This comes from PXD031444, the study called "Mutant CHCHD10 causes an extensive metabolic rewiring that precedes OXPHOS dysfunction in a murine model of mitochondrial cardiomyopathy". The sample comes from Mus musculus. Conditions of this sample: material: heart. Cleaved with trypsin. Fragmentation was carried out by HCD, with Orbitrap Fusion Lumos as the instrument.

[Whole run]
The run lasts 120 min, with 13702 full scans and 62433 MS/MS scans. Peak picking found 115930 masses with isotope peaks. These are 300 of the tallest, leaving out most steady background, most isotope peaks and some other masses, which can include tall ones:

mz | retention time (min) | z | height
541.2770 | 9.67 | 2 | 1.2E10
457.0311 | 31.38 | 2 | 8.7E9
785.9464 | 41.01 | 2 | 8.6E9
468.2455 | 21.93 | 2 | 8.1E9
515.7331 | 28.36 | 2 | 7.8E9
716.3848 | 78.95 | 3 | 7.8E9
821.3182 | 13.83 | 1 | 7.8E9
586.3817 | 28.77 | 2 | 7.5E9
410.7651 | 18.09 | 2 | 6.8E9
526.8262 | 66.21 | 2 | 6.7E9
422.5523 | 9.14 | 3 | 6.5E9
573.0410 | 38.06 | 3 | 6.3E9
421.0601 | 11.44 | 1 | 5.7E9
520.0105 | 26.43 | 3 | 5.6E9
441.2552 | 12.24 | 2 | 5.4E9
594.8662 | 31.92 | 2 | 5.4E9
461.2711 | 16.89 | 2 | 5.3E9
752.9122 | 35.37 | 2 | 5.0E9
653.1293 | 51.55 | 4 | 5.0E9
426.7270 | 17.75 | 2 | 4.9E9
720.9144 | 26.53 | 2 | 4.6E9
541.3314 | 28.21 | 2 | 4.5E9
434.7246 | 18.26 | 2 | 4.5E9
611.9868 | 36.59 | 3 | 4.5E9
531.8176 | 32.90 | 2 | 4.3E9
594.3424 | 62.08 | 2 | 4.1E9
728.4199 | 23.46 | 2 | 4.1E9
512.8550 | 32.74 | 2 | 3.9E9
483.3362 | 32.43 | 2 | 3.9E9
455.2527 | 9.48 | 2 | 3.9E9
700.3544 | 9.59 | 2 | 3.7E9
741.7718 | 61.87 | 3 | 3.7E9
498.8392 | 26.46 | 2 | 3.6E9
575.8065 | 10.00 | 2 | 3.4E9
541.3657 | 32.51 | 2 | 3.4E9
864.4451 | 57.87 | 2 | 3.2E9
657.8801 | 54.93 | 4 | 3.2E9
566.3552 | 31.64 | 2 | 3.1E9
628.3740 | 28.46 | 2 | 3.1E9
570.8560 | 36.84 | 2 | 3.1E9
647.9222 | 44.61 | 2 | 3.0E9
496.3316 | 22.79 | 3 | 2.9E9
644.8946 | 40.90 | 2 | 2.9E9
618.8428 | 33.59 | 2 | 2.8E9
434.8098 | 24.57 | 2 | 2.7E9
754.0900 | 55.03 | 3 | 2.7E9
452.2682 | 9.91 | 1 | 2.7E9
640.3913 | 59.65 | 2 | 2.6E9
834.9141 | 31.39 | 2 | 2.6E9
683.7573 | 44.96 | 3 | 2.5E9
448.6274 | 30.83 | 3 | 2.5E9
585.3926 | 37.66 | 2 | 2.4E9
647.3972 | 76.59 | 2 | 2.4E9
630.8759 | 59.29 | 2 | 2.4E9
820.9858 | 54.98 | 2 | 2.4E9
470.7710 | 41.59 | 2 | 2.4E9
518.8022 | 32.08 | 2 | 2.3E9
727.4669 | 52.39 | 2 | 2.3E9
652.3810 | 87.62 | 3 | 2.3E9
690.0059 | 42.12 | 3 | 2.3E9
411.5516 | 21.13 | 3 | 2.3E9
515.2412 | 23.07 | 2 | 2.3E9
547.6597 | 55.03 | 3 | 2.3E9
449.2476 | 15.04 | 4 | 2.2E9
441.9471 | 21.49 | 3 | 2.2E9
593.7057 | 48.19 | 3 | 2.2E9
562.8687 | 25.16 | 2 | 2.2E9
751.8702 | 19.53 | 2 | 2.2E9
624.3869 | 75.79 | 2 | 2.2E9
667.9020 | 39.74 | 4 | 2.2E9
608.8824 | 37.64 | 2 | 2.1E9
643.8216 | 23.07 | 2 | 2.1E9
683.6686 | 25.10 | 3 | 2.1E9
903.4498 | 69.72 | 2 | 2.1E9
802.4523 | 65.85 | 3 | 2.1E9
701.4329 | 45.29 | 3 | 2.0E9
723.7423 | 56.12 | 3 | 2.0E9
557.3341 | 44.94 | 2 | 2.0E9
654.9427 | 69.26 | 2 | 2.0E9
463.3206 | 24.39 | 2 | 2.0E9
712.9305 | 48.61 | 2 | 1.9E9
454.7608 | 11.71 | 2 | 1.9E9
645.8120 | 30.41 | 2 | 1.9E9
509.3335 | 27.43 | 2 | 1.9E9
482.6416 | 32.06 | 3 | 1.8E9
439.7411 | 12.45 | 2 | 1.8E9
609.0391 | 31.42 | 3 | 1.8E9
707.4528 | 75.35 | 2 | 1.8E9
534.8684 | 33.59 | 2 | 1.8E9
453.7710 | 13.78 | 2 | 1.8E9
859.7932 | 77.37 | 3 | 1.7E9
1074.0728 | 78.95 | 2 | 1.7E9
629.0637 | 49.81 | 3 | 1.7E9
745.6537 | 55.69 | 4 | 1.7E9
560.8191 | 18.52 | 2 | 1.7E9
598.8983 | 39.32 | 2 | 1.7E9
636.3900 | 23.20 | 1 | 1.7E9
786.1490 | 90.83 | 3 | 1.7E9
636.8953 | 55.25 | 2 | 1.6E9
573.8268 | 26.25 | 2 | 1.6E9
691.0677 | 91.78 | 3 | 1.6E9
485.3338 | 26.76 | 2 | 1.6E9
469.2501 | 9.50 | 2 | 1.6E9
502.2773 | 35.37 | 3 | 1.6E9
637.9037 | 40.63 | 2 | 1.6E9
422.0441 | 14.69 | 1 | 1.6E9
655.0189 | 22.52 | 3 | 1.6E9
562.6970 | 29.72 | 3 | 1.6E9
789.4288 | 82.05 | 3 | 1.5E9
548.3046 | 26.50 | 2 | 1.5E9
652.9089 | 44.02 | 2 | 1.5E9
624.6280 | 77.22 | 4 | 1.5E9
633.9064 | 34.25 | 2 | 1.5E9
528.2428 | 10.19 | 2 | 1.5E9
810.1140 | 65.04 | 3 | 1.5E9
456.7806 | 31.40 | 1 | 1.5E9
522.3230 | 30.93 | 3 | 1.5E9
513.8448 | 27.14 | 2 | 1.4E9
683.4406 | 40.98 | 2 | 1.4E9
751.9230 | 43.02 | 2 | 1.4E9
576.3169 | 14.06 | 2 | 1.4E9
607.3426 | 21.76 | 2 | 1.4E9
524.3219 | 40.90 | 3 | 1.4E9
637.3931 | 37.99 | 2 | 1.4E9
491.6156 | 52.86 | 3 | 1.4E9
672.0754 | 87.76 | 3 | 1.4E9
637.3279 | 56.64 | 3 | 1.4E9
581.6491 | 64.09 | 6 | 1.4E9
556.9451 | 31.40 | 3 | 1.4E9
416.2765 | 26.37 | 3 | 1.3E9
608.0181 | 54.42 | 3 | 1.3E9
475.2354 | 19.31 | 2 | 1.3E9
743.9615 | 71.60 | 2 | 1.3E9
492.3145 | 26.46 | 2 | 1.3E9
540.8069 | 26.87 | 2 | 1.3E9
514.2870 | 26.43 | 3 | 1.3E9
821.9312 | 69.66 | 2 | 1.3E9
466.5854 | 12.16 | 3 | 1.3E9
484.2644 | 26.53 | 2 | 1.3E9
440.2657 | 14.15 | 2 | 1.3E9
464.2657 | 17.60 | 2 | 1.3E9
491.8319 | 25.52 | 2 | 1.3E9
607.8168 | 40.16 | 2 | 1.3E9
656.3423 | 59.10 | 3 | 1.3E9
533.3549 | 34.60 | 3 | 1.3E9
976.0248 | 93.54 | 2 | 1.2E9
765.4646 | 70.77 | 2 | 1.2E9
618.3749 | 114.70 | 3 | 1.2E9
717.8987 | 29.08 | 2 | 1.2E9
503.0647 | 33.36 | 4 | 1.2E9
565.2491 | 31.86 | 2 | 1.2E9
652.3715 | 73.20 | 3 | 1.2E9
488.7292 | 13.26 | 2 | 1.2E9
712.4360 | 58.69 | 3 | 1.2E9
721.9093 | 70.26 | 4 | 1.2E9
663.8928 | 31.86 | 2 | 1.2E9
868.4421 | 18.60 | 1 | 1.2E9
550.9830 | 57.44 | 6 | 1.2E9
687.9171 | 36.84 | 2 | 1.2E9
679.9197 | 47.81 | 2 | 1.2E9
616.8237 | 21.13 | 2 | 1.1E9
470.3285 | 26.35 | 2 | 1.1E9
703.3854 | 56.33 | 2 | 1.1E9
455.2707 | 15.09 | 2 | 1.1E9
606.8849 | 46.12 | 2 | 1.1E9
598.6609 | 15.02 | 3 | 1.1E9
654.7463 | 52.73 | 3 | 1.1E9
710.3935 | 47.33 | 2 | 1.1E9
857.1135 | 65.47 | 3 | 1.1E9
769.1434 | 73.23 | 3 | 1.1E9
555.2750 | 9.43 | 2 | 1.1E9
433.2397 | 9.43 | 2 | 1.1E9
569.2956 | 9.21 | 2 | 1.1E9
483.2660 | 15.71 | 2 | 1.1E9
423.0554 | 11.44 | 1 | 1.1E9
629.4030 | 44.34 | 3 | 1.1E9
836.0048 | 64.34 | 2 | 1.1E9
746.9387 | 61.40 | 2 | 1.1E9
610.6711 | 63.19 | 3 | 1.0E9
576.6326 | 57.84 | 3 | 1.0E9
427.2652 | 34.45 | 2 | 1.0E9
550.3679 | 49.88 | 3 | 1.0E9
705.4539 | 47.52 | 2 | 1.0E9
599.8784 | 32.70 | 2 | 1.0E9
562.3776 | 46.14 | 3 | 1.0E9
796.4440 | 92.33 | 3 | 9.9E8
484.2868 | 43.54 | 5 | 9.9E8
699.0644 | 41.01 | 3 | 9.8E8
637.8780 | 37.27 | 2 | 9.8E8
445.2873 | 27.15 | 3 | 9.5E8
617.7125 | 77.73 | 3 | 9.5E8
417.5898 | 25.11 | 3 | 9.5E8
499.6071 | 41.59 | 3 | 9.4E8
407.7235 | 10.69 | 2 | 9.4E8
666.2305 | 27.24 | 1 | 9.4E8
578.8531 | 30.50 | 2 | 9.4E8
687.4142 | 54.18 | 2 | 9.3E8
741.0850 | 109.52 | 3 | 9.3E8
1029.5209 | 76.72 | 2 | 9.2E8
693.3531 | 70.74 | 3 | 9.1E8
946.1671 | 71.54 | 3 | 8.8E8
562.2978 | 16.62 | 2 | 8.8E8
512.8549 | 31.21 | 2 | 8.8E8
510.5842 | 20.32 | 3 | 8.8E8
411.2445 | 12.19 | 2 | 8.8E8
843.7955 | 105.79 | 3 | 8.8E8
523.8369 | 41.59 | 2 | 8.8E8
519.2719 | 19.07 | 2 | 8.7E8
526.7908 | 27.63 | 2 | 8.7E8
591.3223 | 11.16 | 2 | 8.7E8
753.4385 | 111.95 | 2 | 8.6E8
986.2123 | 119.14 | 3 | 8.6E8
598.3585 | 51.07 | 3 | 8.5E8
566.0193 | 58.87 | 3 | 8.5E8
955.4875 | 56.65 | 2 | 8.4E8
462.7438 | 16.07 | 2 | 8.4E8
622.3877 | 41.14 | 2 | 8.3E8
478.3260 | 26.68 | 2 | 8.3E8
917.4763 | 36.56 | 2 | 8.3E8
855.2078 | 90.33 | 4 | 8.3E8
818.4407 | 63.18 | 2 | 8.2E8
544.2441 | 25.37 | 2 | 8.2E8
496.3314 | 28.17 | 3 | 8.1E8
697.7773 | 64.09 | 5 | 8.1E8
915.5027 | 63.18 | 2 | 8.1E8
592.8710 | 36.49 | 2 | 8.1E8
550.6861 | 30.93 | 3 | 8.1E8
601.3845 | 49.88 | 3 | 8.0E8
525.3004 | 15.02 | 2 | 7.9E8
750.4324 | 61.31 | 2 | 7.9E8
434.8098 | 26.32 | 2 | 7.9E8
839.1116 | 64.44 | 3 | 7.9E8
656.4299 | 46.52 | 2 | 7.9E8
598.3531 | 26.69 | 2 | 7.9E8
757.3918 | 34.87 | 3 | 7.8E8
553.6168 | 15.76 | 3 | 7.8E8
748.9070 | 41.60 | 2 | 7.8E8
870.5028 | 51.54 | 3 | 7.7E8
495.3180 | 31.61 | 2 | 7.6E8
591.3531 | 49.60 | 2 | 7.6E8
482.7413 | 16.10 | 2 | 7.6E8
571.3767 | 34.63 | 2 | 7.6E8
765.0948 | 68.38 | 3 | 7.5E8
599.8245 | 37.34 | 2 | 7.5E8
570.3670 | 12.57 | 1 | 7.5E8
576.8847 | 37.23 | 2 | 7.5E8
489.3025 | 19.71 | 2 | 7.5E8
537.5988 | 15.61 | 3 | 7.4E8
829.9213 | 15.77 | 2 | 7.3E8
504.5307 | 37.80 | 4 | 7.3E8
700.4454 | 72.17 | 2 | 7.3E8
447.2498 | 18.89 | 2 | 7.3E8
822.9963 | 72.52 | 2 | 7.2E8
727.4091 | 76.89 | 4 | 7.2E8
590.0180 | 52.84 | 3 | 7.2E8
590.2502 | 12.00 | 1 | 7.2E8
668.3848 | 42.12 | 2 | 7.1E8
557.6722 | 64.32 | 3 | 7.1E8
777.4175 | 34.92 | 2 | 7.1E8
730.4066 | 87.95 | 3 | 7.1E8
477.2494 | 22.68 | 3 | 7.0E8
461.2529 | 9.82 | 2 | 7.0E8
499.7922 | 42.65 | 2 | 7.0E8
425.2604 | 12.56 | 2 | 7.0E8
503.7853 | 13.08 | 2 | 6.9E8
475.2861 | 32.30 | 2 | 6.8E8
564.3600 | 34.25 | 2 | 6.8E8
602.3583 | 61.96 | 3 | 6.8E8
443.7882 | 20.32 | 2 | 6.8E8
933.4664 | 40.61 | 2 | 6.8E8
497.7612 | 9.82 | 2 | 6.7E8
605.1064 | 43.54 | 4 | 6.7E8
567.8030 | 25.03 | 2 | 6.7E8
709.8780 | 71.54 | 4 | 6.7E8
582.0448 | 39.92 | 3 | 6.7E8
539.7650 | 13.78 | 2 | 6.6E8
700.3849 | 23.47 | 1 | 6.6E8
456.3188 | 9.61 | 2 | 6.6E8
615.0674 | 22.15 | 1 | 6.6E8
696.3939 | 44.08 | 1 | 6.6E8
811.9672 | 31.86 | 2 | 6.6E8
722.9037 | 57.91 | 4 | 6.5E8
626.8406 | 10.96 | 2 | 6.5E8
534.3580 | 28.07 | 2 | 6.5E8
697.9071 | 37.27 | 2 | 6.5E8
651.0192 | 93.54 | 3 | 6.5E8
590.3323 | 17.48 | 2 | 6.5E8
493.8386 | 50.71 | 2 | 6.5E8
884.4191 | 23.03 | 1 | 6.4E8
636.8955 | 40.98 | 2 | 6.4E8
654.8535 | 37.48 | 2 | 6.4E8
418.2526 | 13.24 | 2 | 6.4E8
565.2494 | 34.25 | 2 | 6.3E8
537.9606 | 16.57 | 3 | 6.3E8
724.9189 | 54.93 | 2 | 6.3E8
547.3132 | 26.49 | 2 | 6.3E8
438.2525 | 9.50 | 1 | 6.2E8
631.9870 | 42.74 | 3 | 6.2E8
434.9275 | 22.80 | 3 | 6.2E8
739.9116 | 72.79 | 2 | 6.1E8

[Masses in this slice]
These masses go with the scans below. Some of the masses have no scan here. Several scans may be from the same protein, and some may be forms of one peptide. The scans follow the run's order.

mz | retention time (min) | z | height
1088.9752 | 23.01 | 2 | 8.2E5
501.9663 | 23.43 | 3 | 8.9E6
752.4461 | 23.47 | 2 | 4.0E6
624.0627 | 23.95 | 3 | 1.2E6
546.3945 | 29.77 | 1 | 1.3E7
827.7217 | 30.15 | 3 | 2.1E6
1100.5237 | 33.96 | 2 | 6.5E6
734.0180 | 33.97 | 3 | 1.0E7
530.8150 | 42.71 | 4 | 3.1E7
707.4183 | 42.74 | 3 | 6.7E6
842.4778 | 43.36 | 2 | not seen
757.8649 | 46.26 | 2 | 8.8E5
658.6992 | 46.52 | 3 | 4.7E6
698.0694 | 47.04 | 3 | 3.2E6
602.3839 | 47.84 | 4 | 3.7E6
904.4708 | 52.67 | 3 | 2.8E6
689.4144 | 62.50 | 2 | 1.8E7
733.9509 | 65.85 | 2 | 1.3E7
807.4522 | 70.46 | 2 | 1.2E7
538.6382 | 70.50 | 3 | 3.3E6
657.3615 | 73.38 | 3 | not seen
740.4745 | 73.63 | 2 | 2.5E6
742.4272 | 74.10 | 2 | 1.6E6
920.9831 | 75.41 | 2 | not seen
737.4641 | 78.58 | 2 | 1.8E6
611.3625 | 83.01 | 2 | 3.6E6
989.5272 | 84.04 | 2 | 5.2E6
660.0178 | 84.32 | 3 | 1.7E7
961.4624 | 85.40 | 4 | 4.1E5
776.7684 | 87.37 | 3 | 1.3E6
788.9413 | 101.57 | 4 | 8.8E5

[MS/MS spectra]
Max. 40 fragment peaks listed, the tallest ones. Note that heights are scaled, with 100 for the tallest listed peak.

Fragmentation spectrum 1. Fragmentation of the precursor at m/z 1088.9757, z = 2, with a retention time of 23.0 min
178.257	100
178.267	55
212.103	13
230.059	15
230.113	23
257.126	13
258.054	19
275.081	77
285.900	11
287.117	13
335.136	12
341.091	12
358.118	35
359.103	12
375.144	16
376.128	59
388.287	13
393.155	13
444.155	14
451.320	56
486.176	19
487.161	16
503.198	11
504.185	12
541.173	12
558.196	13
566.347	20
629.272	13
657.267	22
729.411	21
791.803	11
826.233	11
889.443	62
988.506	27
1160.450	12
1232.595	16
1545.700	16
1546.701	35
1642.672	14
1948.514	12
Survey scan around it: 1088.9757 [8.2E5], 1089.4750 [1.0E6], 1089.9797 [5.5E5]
Annotation:
- 451.32: y1 +K(+304.21)
- 566.35: y2 +D
- 729.41: y3 +Y
- 889.44: y4 +C(+57.02)
- 988.51: y5 +V
- 1545.70: y10
- 275.08: b2 +C(+57.02)N
- 376.13: b3 +T
- 504.19: b4 +Q
- 258.05: b2-NH3
- 358.12: b3-H2O
- 359.10: b3-NH3
- 486.18: b4-H2O
- 487.16: b4-NH3
- 212.10: internal-TQ-H2O
- 230.11: internal-TQ
- 257.13: internal-QQ
- 444.16: internal-PGC(+57.02)E
- 558.20: internal-PGC(+57.02)EN
- 657.27: internal-PGC(+57.02)ENV
Rank 1: C(+57.02)NTQQPGC(+57.02)ENVC(+57.02)YDK(+304.21) (99%)

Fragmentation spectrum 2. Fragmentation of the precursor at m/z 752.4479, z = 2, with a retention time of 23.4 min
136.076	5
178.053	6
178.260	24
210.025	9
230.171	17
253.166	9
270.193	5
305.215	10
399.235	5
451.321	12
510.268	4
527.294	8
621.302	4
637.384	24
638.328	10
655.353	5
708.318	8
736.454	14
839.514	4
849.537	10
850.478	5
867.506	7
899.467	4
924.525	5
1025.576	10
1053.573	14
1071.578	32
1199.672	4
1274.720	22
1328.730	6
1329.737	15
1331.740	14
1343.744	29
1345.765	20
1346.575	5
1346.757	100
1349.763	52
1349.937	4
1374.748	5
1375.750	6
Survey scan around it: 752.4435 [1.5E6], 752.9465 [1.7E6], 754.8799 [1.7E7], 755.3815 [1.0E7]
Annotation:
- 451.32: y1 +K(+304.21)
- 637.38: y3 +GE
- 736.45: y4 +V
- 849.54: y5 +L
- 270.19: b2 +LR
- 399.24: b3 +E
- 527.29: b4 +Q
- 655.35: b5 +Q
- 867.51: b7 +LV
- 924.53: b8 +G
- 1053.57: b9 +E
- 253.17: b2-NH3
- 510.27: b4-NH3
- 638.33: b5-NH3
- 850.48: b7-NH3
- 839.51: a7
- 1025.58: a9
- 305.22: tag ion
Rank 1: LREQQLVGEK(+304.21) (99%)

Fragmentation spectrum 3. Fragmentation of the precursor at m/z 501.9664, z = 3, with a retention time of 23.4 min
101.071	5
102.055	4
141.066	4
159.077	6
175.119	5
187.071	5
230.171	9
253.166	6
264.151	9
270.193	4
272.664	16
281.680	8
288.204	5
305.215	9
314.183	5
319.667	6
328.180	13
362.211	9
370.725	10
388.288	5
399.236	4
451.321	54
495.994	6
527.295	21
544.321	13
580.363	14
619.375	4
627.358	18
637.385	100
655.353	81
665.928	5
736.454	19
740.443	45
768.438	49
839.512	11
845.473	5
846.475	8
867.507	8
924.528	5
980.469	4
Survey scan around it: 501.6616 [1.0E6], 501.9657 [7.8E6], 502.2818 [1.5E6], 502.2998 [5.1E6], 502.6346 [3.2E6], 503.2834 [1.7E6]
The same neutral mass as scan 2, at another charge and at about the same time. Recurring here: that scan's b3, b4, b5, b7, b8, y1, y3 and y4.
Annotation:
- 451.32: y1 +K(+304.21)
- 580.36: y2 +E
- 637.39: y3 +G
- 736.45: y4 +V
- 270.19: b2 +LR
- 399.24: b3 +E
- 527.30: b4 +Q
- 264.15: b4++
- 655.35: b5 +Q
- 328.18: b5++
- 768.44: b6 +L
- 867.51: b7 +V
- 924.53: b8 +G
- 281.68: y2-H2O++
- 619.38: y3-H2O
- 544.32: y7-H2O++
- 253.17: b2-NH3
- 319.67: b5-NH3++
- 627.36: a5
- 740.44: a6
- 839.51: a7
- 159.08: internal-GE-CO
- 187.07: internal-GE
- 101.07: imm(Q)
- 102.06: imm(E)
- 305.22: tag ion
Rank 1: LREQQLVGEK(+304.21) (99%)

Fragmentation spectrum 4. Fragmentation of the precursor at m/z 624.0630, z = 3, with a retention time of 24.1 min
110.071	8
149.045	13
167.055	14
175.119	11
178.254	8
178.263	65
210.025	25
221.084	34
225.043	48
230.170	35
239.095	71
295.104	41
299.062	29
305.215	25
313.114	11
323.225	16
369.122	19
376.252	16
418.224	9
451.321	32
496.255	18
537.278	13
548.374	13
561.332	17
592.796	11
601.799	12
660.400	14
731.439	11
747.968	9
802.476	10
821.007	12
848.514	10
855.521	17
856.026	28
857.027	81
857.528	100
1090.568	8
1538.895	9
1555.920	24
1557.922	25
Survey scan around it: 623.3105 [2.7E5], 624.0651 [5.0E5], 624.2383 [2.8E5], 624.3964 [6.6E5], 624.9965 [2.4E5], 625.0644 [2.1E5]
Annotation:
- 451.32: y1 +K(+304.21)
- 747.97: y9++
- 376.25: b1 +(+304.21)-A
- 561.33: b3 +GQ
- 660.40: b4 +V
- 731.44: b5 +A
- 802.48: b6 +A
- 305.22: tag ion
Rank 1: (+304.21)-AGQVAAANK(+304.21)K(+304.21) (90%)

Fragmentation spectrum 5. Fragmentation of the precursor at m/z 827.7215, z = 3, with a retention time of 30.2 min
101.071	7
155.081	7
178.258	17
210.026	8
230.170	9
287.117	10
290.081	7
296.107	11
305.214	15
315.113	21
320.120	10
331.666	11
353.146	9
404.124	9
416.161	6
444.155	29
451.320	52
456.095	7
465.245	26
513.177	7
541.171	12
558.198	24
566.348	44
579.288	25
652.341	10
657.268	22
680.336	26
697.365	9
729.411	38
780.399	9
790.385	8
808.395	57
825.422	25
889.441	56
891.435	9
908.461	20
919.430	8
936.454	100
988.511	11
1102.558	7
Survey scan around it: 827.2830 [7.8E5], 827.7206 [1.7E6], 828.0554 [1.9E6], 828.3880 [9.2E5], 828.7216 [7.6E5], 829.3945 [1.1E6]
Against scan 1, this peptide measures about 304.21 Da heavier. The peaks in common include that scan's y1, y2, y3, y4 and y5. Shifted by that mass: scan 1's b2 to 579.29, b3 to 680.34, b4 to 808.40.
Annotation:
- 451.32: y1 +K(+304.21)
- 566.35: y2 +D
- 729.41: y3 +Y
- 889.44: y4 +C(+57.02)
- 988.51: y5 +V
- 1102.56: y6 +N
- 465.25: b1 +(+304.21)-C(+57.02)
- 579.29: b2 +N
- 680.34: b3 +T
- 808.40: b4 +Q
- 936.45: b5 +Q
- 790.39: b4-H2O
- 919.43: b5-NH3
- 652.34: a3
- 780.40: a4
- 908.46: a5
- 155.08: internal-PG
- 290.08: internal-C(+57.02)E
- 315.11: internal-PGC(+57.02)
- 404.12: internal-C(+57.02)EN
- 444.16: internal-PGC(+57.02)E
- 558.20: internal-PGC(+57.02)EN
- 657.27: internal-PGC(+57.02)ENV
- 101.07: imm(Q)
- 305.21: tag ion
Rank 1: (+304.21)-C(+57.02)NTQQPGC(+57.02)ENVC(+57.02)YDK(+304.21) (99%)

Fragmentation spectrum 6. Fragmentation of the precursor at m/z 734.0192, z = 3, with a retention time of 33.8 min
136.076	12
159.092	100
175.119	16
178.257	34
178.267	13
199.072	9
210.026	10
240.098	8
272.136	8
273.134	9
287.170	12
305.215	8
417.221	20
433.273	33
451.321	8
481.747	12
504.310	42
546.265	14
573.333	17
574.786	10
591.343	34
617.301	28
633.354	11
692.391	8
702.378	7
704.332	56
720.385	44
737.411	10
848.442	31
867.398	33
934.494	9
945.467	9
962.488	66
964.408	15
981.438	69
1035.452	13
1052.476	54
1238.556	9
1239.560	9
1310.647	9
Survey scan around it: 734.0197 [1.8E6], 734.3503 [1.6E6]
Annotation:
- 175.12: y1 +R
- 417.22: y3 +QN
- 546.27: y4 +E
- 617.30: y5 +A
- 704.33: y6 +S
- 867.40: y7 +Y
- 981.44: y8 +N
- 1052.48: y9 +A
- 1238.56: y10 +W
- 433.27: b1 +(+304.21)-Q
- 504.31: b2 +A
- 591.34: b3 +S
- 720.39: b4 +E
- 848.44: b5 +Q
- 962.49: b6 +N
- 272.14: y2-NH3
- 964.41: y8-NH3
- 1035.45: y9-NH3
- 573.33: b3-H2O
- 702.38: b4-H2O
- 945.47: b6-NH3
- 692.39: a4
- 934.49: a6
- 136.08: imm(Y)
- 159.09: imm(W)
- 305.22: tag ion
- 1239.56: y10 M+1
Rank 1: (+304.21)-QASEQNWANYSAEQNR (99%)

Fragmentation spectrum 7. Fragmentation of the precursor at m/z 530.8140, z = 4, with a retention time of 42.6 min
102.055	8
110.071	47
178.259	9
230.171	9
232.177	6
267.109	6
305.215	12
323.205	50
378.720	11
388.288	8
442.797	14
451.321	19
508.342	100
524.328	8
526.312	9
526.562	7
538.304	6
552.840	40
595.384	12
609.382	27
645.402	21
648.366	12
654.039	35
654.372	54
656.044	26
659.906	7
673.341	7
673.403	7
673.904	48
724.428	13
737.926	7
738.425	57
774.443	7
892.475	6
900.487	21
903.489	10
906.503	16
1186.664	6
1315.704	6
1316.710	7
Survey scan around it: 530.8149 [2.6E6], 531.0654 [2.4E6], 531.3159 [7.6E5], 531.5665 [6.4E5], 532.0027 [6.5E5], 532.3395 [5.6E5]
Annotation:
- 451.32: y1 +K(+304.21)
- 508.34: y2 +G
- 645.40: y3 +H
- 323.21: y3++
- 774.44: y4 +E
- 903.49: y5 +E
- 442.80: b2++ +(+304.21)-FK(+304.21)
- 524.33: b3++ +Y
- 552.84: b4++ +G
- 609.38: b5++ +I
- 673.90: b6++ +E
- 738.43: b7++ +E
- 538.30: b8+++ +H
- 378.72: y4-H2O++
- 526.31: precursor-H2O++++
- 526.56: precursor-NH3++++
- 267.11: internal-EH
- 102.06: imm(E)
- 110.07: imm(H)
- 305.22: tag ion
Rank 1: (+304.21)-FK(+304.21)YGIEEHGK(+304.21) (99%)

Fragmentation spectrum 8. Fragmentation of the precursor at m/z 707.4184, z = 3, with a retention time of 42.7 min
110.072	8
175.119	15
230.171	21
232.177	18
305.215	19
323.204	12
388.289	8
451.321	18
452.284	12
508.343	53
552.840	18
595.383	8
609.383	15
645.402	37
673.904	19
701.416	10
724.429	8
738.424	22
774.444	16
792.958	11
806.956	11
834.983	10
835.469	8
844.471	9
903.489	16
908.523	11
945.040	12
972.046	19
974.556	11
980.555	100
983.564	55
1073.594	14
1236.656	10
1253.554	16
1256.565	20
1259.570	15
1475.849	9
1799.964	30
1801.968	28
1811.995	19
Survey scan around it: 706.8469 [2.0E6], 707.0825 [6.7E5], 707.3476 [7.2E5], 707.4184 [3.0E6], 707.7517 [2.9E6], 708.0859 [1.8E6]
The same neutral mass as scan 7, in a different charge state and at about the same time. Recurring here: that scan's b6++, b7++, y1, y2, y3, y3++, y4 and y5.
Annotation:
- 451.32: y1 +K(+304.21)
- 508.34: y2 +G
- 645.40: y3 +H
- 323.20: y3++
- 774.44: y4 +E
- 903.49: y5 +E
- 1073.59: y7 +GI
- 1236.66: y8 +Y
- 834.98: y9++ +K(+304.21)
- 452.28: b1 +(+304.21)-F
- 552.84: b4++ +K(+304.21)YG
- 609.38: b5++ +I
- 673.90: b6++ +E
- 1475.85: b7 +E
- 738.42: b7++
- 806.96: b8++ +H
- 835.47: b9++ +G
- 701.42: precursor-H2O+++
- 110.07: imm(H)
- 305.22: tag ion
Rank 1: (+304.21)-FK(+304.21)YGIEEHGK(+304.21) (99%)

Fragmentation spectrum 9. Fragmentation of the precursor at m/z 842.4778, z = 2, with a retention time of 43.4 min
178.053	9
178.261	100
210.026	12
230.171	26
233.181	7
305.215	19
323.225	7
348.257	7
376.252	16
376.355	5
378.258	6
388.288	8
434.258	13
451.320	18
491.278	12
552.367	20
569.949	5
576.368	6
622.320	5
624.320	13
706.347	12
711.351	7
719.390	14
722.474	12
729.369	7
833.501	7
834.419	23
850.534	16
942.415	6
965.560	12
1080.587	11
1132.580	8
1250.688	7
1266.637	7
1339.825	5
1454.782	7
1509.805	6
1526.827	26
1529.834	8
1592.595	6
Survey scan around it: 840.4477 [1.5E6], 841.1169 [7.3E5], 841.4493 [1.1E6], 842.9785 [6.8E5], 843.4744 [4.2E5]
Annotation:
- 451.32: y1 +K(+304.21)
- 552.37: y2 +T
- 722.47: y4 +GL
- 850.53: y5 +Q
- 965.56: y6 +D
- 1080.59: y7 +D
- 1250.69: y9 +GL
- 434.26: b1 +(+304.21)-E
- 491.28: b2 +G
- 719.39: b4 +LD
- 834.42: b5 +D
- 1132.58: b8 +QGL
- 833.50: y5-NH3
- 576.37: a3
- 305.22: tag ion
Rank 1: (+304.21)-EGLDDQGLTK(+304.21) (99%)

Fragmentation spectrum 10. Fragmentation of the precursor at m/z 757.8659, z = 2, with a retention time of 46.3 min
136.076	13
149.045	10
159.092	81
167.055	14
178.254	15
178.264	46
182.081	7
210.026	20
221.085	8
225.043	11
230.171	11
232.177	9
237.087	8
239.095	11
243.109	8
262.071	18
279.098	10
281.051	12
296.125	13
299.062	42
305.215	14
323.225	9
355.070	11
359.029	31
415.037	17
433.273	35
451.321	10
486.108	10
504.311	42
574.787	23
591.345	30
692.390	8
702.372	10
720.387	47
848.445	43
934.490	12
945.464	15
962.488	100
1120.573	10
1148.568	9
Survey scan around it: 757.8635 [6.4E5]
Against scan 6, this peptide measures about 685.32 Da lighter. Recurring here: scan 6's b1, b2, b3, b4, b5 and b6. Moved by the same mass: scan 6's y7 to 182.08 (y1 here), y8 to 296.13 (y2 here).
Annotation:
- 182.08: y1 +Y
- 296.13: y2 +N
- 433.27: b1 +(+304.21)-Q
- 504.31: b2 +A
- 591.35: b3 +S
- 720.39: b4 +E
- 848.45: b5 +Q
- 962.49: b6 +N
- 1148.57: b7 +W
- 279.10: y2-NH3
- 702.37: b4-H2O
- 945.46: b6-NH3
- 692.39: a4
- 934.49: a6
- 1120.57: a7
- 243.11: internal-QN
- 136.08: imm(Y)
- 159.09: imm(W)
- 305.22: tag ion
Rank 1: (+304.21)-QASEQNWANY (99%)

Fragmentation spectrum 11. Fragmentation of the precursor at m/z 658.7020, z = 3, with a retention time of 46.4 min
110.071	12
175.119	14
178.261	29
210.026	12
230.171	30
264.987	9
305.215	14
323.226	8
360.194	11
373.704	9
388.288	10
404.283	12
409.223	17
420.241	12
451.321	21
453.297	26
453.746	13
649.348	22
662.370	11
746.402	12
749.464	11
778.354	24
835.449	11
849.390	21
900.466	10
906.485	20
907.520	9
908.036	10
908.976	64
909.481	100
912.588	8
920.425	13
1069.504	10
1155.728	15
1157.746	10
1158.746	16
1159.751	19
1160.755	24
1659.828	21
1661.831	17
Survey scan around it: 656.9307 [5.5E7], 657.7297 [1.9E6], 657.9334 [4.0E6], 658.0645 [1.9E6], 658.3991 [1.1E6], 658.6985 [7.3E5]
Annotation:
- 175.12: y1 +R
- 453.30: y5++
- 420.24: b1 +(+304.21)-D
- 662.37: b3 +EL
- 1069.50: b6 +YED
- 305.22: tag ion
Rank 1: (+304.21)-DELYEDAVQK(+304.21)R (90%)

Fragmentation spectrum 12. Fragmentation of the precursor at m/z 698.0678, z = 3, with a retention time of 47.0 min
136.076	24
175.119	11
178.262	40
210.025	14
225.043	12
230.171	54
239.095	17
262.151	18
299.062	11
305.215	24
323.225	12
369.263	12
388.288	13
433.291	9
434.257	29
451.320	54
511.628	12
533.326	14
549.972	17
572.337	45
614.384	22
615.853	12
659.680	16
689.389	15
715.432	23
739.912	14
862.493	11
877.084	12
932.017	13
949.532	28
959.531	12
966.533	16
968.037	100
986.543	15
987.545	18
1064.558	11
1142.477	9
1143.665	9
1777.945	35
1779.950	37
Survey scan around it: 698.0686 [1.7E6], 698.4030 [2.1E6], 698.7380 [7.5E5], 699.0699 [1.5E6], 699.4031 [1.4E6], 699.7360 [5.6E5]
Annotation:
- 451.32: y1 +K(+304.21)
- 614.38: y2 +Y
- 715.43: y3 +T
- 862.49: y4 +F
- 949.53: y5 +S
- 1064.56: y6 +D
- 369.26: b1++ +(+304.21)-K(+304.21)
- 433.29: b2++ +Q
- 1143.67: b4 +YD
- 572.34: b4++
- 615.85: b5++ +S
- 689.39: b6++ +F
- 739.91: b7++ +T
- 136.08: imm(Y)
- 305.22: tag ion
Rank 1: (+304.21)-K(+304.21)QYDSFTYK(+304.21) (99%)

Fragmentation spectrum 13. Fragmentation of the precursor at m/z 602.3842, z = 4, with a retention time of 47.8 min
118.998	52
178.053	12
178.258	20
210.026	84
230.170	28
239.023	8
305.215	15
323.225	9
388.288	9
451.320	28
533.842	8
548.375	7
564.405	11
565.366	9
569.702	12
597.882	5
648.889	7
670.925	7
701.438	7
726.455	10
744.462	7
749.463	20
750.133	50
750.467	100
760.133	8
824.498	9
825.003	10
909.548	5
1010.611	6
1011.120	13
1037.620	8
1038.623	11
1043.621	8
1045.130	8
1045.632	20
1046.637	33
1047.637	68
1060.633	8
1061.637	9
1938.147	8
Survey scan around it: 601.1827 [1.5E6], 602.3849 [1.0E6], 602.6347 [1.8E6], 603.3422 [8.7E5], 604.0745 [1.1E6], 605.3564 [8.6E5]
Annotation:
- 451.32: y1 +K(+304.21)
- 565.37: y2 +N
- 670.93: y6++
- 533.84: b4++
- 648.89: b6++ +TE
- 597.88: precursor-H2O++++
- 305.22: tag ion
Rank 1: (+304.21)-SK(+304.21)IETELK(+304.21)NK(+304.21) (90%)

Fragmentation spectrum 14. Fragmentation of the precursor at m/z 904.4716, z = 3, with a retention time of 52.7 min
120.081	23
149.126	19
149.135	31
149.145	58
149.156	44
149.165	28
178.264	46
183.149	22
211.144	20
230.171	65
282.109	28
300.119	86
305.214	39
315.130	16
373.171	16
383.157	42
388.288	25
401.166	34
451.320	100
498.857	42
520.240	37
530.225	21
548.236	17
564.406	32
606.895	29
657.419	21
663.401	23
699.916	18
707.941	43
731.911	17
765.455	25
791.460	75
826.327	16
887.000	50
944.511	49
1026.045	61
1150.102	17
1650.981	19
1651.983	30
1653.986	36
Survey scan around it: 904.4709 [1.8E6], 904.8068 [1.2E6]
Annotation:
- 451.32: y1 +K(+304.21)
- 564.41: y2 +L
- 498.86: y3++ +K(+304.21)
- 606.90: y5++ +TD
- 657.42: y6++ +T
- 707.94: y7++ +T
- 765.46: y8++ +D
- 887.00: y10++ +NE
- 944.51: y11++ +D
- 1026.05: y12++ +Y
- 1150.10: y14++ +TF
- 211.14: b2 +IP
- 183.15: a2
- 282.11: internal-PSD-H2O
- 300.12: internal-PSD
- 401.17: internal-PSDT
- 548.24: internal-PSDTF
- 120.08: imm(F)
- 305.21: tag ion
Rank 1: IPSDTFYDNEDTTTDK(+304.21)LK(+304.21) (99%)

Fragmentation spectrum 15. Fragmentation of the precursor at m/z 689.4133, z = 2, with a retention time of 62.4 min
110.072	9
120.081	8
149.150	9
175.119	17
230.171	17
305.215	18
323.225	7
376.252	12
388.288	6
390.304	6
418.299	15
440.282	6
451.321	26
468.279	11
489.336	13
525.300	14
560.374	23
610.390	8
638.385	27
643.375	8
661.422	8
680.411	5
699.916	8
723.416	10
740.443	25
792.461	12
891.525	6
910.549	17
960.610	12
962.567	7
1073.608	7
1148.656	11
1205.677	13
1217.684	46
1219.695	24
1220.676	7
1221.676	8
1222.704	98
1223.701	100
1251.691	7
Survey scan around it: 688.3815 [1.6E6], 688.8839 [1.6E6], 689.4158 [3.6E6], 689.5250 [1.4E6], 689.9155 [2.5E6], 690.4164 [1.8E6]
Annotation:
- 175.12: y1 +R
- 740.44: y7
- 910.55: y9 +GL
- 468.28: b1 +(+304.21)-Y
- 525.30: b2 +G
- 638.39: b3 +L
- 792.46: b5 +PG
- 891.53: b6 +V
- 962.57: b7 +A
- 723.42: y7-NH3
- 440.28: a1
- 610.39: a3
- 680.41: precursor-H2O++
- 305.22: tag ion
Rank 1: (+304.21)-YGLPGVAQLR (99%)

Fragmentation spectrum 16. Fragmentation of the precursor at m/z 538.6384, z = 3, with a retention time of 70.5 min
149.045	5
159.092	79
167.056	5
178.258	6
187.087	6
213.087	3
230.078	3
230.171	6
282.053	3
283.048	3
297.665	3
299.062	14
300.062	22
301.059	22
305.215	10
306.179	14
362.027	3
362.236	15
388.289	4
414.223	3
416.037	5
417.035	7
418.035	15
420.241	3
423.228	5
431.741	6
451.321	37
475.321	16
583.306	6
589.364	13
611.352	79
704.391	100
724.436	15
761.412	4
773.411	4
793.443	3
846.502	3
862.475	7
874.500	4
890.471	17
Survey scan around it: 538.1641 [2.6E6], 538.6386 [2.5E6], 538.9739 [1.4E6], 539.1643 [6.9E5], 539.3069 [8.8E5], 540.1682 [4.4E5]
Annotation:
- 451.32: y1 +K(+304.21)
- 611.35: y2 +C(+57.02)
- 306.18: y2++
- 724.44: y3 +L
- 362.24: b1 +(+304.21)-G
- 475.32: b2 +I
- 589.36: b3 +N
- 704.39: b4 +D
- 890.47: b5 +W
- 297.67: y2-NH3++
- 862.48: a5
- 230.08: internal-ND
- 159.09: imm(W)
- 305.22: tag ion
Rank 1: (+304.21)-GINDWLC(+57.02)K(+304.21) (99%)

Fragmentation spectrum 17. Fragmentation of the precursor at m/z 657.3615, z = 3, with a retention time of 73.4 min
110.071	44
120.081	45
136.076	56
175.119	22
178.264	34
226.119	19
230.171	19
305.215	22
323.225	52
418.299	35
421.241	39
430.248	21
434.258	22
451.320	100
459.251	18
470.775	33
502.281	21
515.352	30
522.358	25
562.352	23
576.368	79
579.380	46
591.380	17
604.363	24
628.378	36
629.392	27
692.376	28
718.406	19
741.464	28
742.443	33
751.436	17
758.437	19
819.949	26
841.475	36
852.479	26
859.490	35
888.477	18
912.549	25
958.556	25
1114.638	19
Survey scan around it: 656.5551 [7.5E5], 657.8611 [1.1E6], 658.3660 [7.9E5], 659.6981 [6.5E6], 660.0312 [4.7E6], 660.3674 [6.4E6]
Annotation:
- 175.12: y1 +R
- 692.38: y6
- 418.30: b1 +(+304.21)-L
- 576.37: b3 +GT
- 628.38: y6-CH4SO
- 741.46: y7-CH4SO
- 136.08: imm(Y)
- 305.22: tag ion
Rank 1: (+304.21)-LGTPQSNYLGM(+15.99)LVTR (90%)

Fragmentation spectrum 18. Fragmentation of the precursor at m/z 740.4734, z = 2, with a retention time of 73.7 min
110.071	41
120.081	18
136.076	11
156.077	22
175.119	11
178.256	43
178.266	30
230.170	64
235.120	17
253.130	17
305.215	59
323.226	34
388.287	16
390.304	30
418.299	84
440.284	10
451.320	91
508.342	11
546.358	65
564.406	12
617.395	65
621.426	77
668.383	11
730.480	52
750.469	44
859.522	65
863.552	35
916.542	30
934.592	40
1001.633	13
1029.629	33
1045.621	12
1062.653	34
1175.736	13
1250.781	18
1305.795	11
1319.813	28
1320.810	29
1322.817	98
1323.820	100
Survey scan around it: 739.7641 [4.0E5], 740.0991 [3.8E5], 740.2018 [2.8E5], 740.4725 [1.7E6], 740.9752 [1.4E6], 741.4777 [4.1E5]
Annotation:
- 451.32: y1 +K(+304.21)
- 564.41: y2 +L
- 621.43: y3 +G
- 750.47: y4 +E
- 863.55: y5 +L
- 934.59: y6 +A
- 1062.65: y7 +Q
- 418.30: b1 +(+304.21)-L
- 546.36: b2 +Q
- 617.40: b3 +A
- 730.48: b4 +L
- 859.52: b5 +E
- 916.54: b6 +G
- 1029.63: b7 +L
- 1045.62: y7-NH3
- 390.30: a1
- 1001.63: a7
- 305.22: tag ion
Rank 1: (+304.21)-LQALEGLK(+304.21) (99%)

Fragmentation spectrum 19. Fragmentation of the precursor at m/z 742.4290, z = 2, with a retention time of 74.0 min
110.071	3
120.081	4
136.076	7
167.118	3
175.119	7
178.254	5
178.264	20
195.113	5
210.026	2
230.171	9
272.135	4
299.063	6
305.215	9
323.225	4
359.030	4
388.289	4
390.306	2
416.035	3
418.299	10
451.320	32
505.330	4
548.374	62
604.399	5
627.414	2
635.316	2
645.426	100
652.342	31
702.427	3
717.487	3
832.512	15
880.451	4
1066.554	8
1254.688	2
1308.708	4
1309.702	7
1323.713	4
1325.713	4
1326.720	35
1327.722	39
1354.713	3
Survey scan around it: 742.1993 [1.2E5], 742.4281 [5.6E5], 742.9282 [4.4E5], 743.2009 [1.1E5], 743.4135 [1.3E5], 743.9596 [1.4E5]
Annotation:
- 175.12: y1 +R
- 652.34: y5
- 880.45: y7 +LD
- 1066.55: y9 +SV
- 418.30: b1 +(+304.21)-L
- 505.33: b2 +S
- 604.40: b3 +V
- 717.49: b4 +L
- 832.51: b5 +D
- 272.14: y2-NH3
- 635.32: y5-NH3
- 390.31: a1
- 136.08: imm(Y)
- 305.22: tag ion
Rank 1: (+304.21)-LSVLDLSYNR (99%)

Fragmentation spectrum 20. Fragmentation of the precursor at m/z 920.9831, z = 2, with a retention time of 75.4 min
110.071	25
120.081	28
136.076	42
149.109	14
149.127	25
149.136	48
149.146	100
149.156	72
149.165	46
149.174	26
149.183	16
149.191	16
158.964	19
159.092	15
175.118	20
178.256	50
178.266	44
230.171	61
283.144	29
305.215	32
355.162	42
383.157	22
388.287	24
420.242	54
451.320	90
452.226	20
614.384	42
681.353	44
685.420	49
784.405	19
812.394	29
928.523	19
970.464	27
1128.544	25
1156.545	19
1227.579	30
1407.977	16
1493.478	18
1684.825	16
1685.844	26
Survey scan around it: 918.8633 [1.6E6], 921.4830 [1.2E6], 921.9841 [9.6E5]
Annotation:
- 451.32: y1 +K(+304.21)
- 614.38: y2 +Y
- 685.42: y3 +A
- 928.52: y5 +GW
- 420.24: b1 +(+304.21)-D
- 681.35: b3 +FN
- 812.39: b4 +M
- 970.46: b6 +TG
- 1156.55: b7 +W
- 1227.58: b8 +A
- 1128.54: a7
- 120.08: imm(F)
- 136.08: imm(Y)
- 159.09: imm(W)
- 305.22: tag ion
Rank 1: (+304.21)-DFNMTGWAYK(+304.21) (99%)

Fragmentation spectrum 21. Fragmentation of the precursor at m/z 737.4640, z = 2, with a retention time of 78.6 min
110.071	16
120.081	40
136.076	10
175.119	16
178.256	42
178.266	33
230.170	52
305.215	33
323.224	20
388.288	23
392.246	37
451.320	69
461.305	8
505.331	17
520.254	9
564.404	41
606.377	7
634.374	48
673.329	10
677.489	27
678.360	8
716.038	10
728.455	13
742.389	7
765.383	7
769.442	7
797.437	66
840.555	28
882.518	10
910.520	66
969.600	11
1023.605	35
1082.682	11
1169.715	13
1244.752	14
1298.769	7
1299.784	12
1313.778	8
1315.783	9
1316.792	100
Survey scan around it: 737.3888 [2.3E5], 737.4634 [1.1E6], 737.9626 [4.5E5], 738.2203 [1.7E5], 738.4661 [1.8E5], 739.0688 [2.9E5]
Annotation:
- 451.32: y1 +K(+304.21)
- 564.40: y2 +L
- 677.49: y3 +L
- 840.56: y4 +Y
- 969.60: y5 +E
- 1082.68: y6 +L
- 392.25: b1 +(+304.21)-S
- 505.33: b2 +L
- 634.37: b3 +E
- 797.44: b4 +Y
- 910.52: b5 +L
- 1023.61: b6 +L
- 606.38: a3
- 769.44: a4
- 728.46: precursor-H2O++
- 136.08: imm(Y)
- 305.22: tag ion
Rank 1: (+304.21)-SLEYLLK(+304.21) (99%)

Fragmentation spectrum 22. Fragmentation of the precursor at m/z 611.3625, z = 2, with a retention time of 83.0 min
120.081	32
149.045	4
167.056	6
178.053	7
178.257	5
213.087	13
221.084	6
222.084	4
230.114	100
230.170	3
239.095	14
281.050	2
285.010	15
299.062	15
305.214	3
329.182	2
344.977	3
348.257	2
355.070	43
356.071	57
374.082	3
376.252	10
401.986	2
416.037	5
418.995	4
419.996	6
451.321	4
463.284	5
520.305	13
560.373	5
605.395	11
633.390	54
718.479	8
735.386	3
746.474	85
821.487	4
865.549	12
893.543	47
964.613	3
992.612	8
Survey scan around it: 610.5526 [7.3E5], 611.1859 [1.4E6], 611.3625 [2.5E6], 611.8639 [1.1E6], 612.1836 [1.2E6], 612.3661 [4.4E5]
Annotation:
- 230.11: y2 +PN
- 329.18: y3 +V
- 376.25: b1 +(+304.21)-A
- 463.28: b2 +S
- 520.31: b3 +G
- 633.39: b4 +L
- 746.47: b5 +L
- 893.54: b6 +F
- 992.61: b7 +V
- 213.09: y2-NH3
- 348.26: a1
- 605.40: a4
- 718.48: a5
- 865.55: a6
- 964.61: a7
- 120.08: imm(F)
- 305.21: tag ion
Rank 1: (+304.21)-ASGLLFVPN (99%)

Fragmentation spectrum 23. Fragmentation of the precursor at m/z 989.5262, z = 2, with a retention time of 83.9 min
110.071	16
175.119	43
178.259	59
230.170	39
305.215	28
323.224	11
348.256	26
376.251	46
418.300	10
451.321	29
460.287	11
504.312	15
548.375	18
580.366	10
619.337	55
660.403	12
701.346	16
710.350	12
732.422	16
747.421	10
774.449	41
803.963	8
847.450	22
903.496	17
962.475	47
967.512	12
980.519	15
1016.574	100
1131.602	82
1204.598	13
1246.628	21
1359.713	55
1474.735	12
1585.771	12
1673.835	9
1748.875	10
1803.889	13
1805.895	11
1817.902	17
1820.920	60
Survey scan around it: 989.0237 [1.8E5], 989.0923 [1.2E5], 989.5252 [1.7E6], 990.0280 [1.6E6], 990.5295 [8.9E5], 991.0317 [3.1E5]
Annotation:
- 175.12: y1 +R
- 460.29: y4 +ATL
- 660.40: y6 +TV
- 774.45: y7 +N
- 903.50: y8 +E
- 1016.57: y9 +L
- 1131.60: y10 +D
- 1246.63: y11 +D
- 1359.71: y12 +L
- 1474.74: y13 +D
- 376.25: b1 +(+304.21)-A
- 504.31: b2 +Q
- 619.34: b3 +D
- 732.42: b4 +L
- 847.45: b5 +D
- 962.48: b6 +D
- 1204.60: b8 +LE
- 1585.77: y14-NH3
- 348.26: a1
- 980.52: precursor-H2O++
- 305.22: tag ion
Rank 1: (+304.21)-AQDLDDLENTVATLR (99%)

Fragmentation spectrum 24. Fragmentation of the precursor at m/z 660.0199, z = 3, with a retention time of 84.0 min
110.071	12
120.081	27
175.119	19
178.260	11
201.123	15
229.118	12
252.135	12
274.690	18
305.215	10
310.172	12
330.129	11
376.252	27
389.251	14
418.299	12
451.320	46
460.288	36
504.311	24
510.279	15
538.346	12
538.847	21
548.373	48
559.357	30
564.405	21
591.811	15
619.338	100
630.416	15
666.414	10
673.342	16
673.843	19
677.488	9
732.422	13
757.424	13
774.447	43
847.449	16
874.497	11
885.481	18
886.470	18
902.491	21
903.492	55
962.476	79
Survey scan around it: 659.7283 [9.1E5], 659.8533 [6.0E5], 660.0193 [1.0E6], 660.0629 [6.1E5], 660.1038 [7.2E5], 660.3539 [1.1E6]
The same neutral mass as scan 23, at another charge and at about the same time. Shared peaks include scan 23's b3, b4, b5, b6, y1, y4, y7 and y8.
Annotation:
- 175.12: y1 +R
- 389.25: y3 +TL
- 460.29: y4 +A
- 559.36: y5 +V
- 774.45: y7 +NT
- 903.49: y8 +E
- 376.25: b1 +(+304.21)-A
- 504.31: b2 +Q
- 619.34: b3 +D
- 732.42: b4 +L
- 847.45: b5 +D
- 962.48: b6 +D
- 757.42: y7-NH3
- 885.48: y8-H2O
- 886.47: y8-NH3
- 201.12: internal-TV
- 229.12: internal-DL
- 305.22: tag ion
Rank 1: (+304.21)-AQDLDDLENTVATLR (99%)

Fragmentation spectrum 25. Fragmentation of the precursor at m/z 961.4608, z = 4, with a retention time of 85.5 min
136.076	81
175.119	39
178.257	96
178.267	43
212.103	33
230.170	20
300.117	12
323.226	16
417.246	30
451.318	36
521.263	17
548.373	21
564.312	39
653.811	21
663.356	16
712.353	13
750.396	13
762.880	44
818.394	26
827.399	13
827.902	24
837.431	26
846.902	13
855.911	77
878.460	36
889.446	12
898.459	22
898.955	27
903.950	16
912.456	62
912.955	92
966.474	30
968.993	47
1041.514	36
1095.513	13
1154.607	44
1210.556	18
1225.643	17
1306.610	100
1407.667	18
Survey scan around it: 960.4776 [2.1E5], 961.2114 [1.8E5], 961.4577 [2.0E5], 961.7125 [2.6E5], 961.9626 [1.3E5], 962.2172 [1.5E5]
Annotation:
- 175.12: y1 +R
- 417.25: y3 +LE
- 564.31: y4 +F
- 837.43: y6 +C(+57.02)L
- 966.47: y7 +E
- 1095.51: y8 +E
- 1306.61: y10 +PN
- 653.81: y10++
- 1407.67: y11 +T
- 750.40: b5
- 878.46: b6 +Q
- 1041.51: b7 +Y
- 1154.61: b8 +L
- 1225.64: b9 +A
- 212.10: internal-PN
- 136.08: imm(Y)
Rank 1: (+304.21)-GTETGQYLAM(+15.99)DTEGLLYGSQTPNEEC(+57.02)LFLER (90%)

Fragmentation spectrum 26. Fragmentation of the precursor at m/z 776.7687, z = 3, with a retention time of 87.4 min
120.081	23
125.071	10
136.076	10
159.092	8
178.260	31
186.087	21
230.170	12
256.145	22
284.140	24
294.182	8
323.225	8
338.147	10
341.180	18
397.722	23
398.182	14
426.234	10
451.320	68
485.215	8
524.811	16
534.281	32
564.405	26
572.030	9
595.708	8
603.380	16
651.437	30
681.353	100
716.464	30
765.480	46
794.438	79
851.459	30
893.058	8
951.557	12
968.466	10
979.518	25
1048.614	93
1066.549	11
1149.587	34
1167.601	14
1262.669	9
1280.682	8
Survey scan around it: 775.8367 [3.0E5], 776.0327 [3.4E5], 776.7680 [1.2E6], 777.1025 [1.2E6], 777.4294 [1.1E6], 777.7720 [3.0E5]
Annotation:
- 451.32: y1 +K(+304.21)
- 564.41: y2 +L
- 651.44: y3 +S
- 765.48: y4 +N
- 951.56: y5 +W
- 1048.61: y6 +P
- 524.81: y6++
- 534.28: b2 +(+304.21)-ND
- 681.35: b3 +F
- 794.44: b4 +I
- 851.46: b5 +G
- 979.52: b6 +Q
- 1066.55: b7 +S
- 1167.60: b8 +T
- 1280.68: b9 +I
- 1149.59: b8-H2O
- 1262.67: b9-H2O
- 186.09: internal-GQ
- 256.15: internal-PW-CO
- 284.14: internal-PW
- 398.18: internal-PWN
- 485.22: internal-PWNS
- 120.08: imm(F)
- 159.09: imm(W)
Rank 1: (+304.21)-NDFIGQSTIPWNSLK(+304.21) (99%)

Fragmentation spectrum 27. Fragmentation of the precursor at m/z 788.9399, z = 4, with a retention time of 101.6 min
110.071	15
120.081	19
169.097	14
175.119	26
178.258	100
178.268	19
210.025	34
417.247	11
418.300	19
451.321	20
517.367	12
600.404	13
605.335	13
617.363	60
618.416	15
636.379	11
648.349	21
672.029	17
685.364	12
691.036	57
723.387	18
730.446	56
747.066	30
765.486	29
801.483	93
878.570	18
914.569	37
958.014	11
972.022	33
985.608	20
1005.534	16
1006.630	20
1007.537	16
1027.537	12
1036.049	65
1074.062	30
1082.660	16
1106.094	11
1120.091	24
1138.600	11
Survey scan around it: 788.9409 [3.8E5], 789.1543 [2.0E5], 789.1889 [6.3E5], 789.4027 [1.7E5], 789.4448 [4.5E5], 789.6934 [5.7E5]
Annotation:
- 175.12: y1 +R
- 417.25: y3 +IE
- 617.36: y5 +SL
- 730.45: y6 +L
- 801.48: y7 +A
- 914.57: y8 +L
- 985.61: y9 +A
- 1082.66: y10 +P
- 1005.53: y18++
- 1074.06: y19++ +H
- 418.30: b1 +(+304.21)-L
- 517.37: b2 +V
- 618.42: b3 +T
- 765.49: b4 +F
- 878.57: b5 +L
- 1006.63: b6 +Q
- 636.38: b8++ +HQ
- 605.34: b12+++
- 972.02: b13++ +E
- 648.35: b13+++
- 1007.54: b14++ +A
- 672.03: b14+++
- 1036.05: b15++ +G
- 691.04: b15+++
- 723.39: b16+++ +P
- 1120.09: b17++ +A
- 747.07: b17+++
- 600.40: b3-H2O
- 1027.54: b15-NH3++
- 169.10: internal-PA
- 110.07: imm(H)
- 120.08: imm(F)
Rank 1: (+304.21)-LVTFLQHQQREEEAGPALALSLIER (99%)

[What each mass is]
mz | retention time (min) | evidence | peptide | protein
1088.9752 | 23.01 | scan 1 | C(+57.02)NTQQPGC(+57.02)ENVC(+57.02)YDK(+304.21) | Gja1
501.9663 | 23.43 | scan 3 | LREQQLVGEK(+304.21) | Dag1
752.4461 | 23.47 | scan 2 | LREQQLVGEK(+304.21) | Dag1
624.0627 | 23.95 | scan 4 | (+304.21)-AGQVAAANK(+304.21)K(+304.21) | Rps19
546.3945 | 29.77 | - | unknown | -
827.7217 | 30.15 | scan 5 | (+304.21)-C(+57.02)NTQQPGC(+57.02)ENVC(+57.02)YDK(+304.21) | Gja1
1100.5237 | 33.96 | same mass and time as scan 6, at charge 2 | (+304.21)-QASEQNWANYSAEQNR | Gja1
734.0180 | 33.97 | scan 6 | (+304.21)-QASEQNWANYSAEQNR | Gja1
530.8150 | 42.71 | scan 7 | (+304.21)-FK(+304.21)YGIEEHGK(+304.21) | Gja1
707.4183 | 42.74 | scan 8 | (+304.21)-FK(+304.21)YGIEEHGK(+304.21) | Gja1
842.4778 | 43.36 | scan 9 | (+304.21)-EGLDDQGLTK(+304.21) | Ptbp2
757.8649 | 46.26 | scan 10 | (+304.21)-QASEQNWANY | Gja1
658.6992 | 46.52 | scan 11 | (+304.21)-DELYEDAVQK(+304.21)R | Acox2
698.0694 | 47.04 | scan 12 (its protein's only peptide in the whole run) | (+304.21)-K(+304.21)QYDSFTYK(+304.21) | Tmed3 (rests on one peptide)
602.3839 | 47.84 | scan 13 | (+304.21)-SK(+304.21)IETELK(+304.21)NK(+304.21) | Cacybp
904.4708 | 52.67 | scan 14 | IPSDTFYDNEDTTTDK(+304.21)LK(+304.21) | Dag1
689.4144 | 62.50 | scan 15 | (+304.21)-YGLPGVAQLR | Endog
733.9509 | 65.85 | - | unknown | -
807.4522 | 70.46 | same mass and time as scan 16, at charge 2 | (+304.21)-GINDWLC(+57.02)K(+304.21) | Hhatl
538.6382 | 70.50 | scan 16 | (+304.21)-GINDWLC(+57.02)K(+304.21) | Hhatl
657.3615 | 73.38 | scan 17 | (+304.21)-LGTPQSNYLGM(+15.99)LVTR | Acox2
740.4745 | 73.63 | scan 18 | (+304.21)-LQALEGLK(+304.21) | Rps19
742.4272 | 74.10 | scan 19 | (+304.21)-LSVLDLSYNR | Cd14
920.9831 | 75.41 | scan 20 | (+304.21)-DFNMTGWAYK(+304.21) | Ppm1h
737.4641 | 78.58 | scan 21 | (+304.21)-SLEYLLK(+304.21) | Cd14
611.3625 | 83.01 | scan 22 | (+304.21)-ASGLLFVPN | Endog
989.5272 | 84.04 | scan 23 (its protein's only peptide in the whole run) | (+304.21)-AQDLDDLENTVATLR | Lztfl1 (rests on one peptide)
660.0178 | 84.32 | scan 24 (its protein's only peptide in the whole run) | (+304.21)-AQDLDDLENTVATLR | Lztfl1 (rests on one peptide)
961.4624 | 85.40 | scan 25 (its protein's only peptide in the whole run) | (+304.21)-GTETGQYLAM(+15.99)DTEGLLYGSQTPNEEC(+57.02)LFLER | Fgf1 (rests on one peptide)
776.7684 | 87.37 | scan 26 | (+304.21)-NDFIGQSTIPWNSLK(+304.21) | Plcd1
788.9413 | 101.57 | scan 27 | (+304.21)-LVTFLQHQQREEEAGPALALSLIER | Plcd1

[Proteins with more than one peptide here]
- Scans 1, 5, 6, 7, 8 and 10: 4 peptides of Gap junction alpha-1 protein (Gja1, P23242). These scans cover residues 54-68, 135-144 and 304-319 of its 382 residues.
- Scans 2, 3 and 14: 2 peptides of Dystroglycan 1 (Dag1, Q62165). These scans cover residues 516-533 and 538-547 of its 893 residues.
- Scans 4 and 18: 2 peptides of Small ribosomal subunit protein eS19 (Rps19, Q9CZX8). These scans cover residues 104-111 and 135-144 of its 145 residues.
- Scans 11 and 17: 2 peptides of Peroxisomal acyl-coenzyme A oxidase 2 (Acox2, Q9QXD1). These scans cover residues 74-84 and 283-297 of its 681 residues.
- Scans 15 and 22: 2 peptides of Endonuclease G, mitochondrial (Endog, O08600). These scans cover residues 64-73 and 270-278 of its 294 residues.
- Scans 19 and 21: 2 peptides of Monocyte differentiation antigen CD14 (Cd14, P10810). These scans cover residues 61-67 and 293-302 of its 366 residues.
- Scans 26 and 27: 2 peptides of 1-phosphatidylinositol 4,5-bisphosphate phosphodiesterase delta-1 (Plcd1, Q8R3B1). These scans cover residues 233-257 and 713-727 of its 756 residues.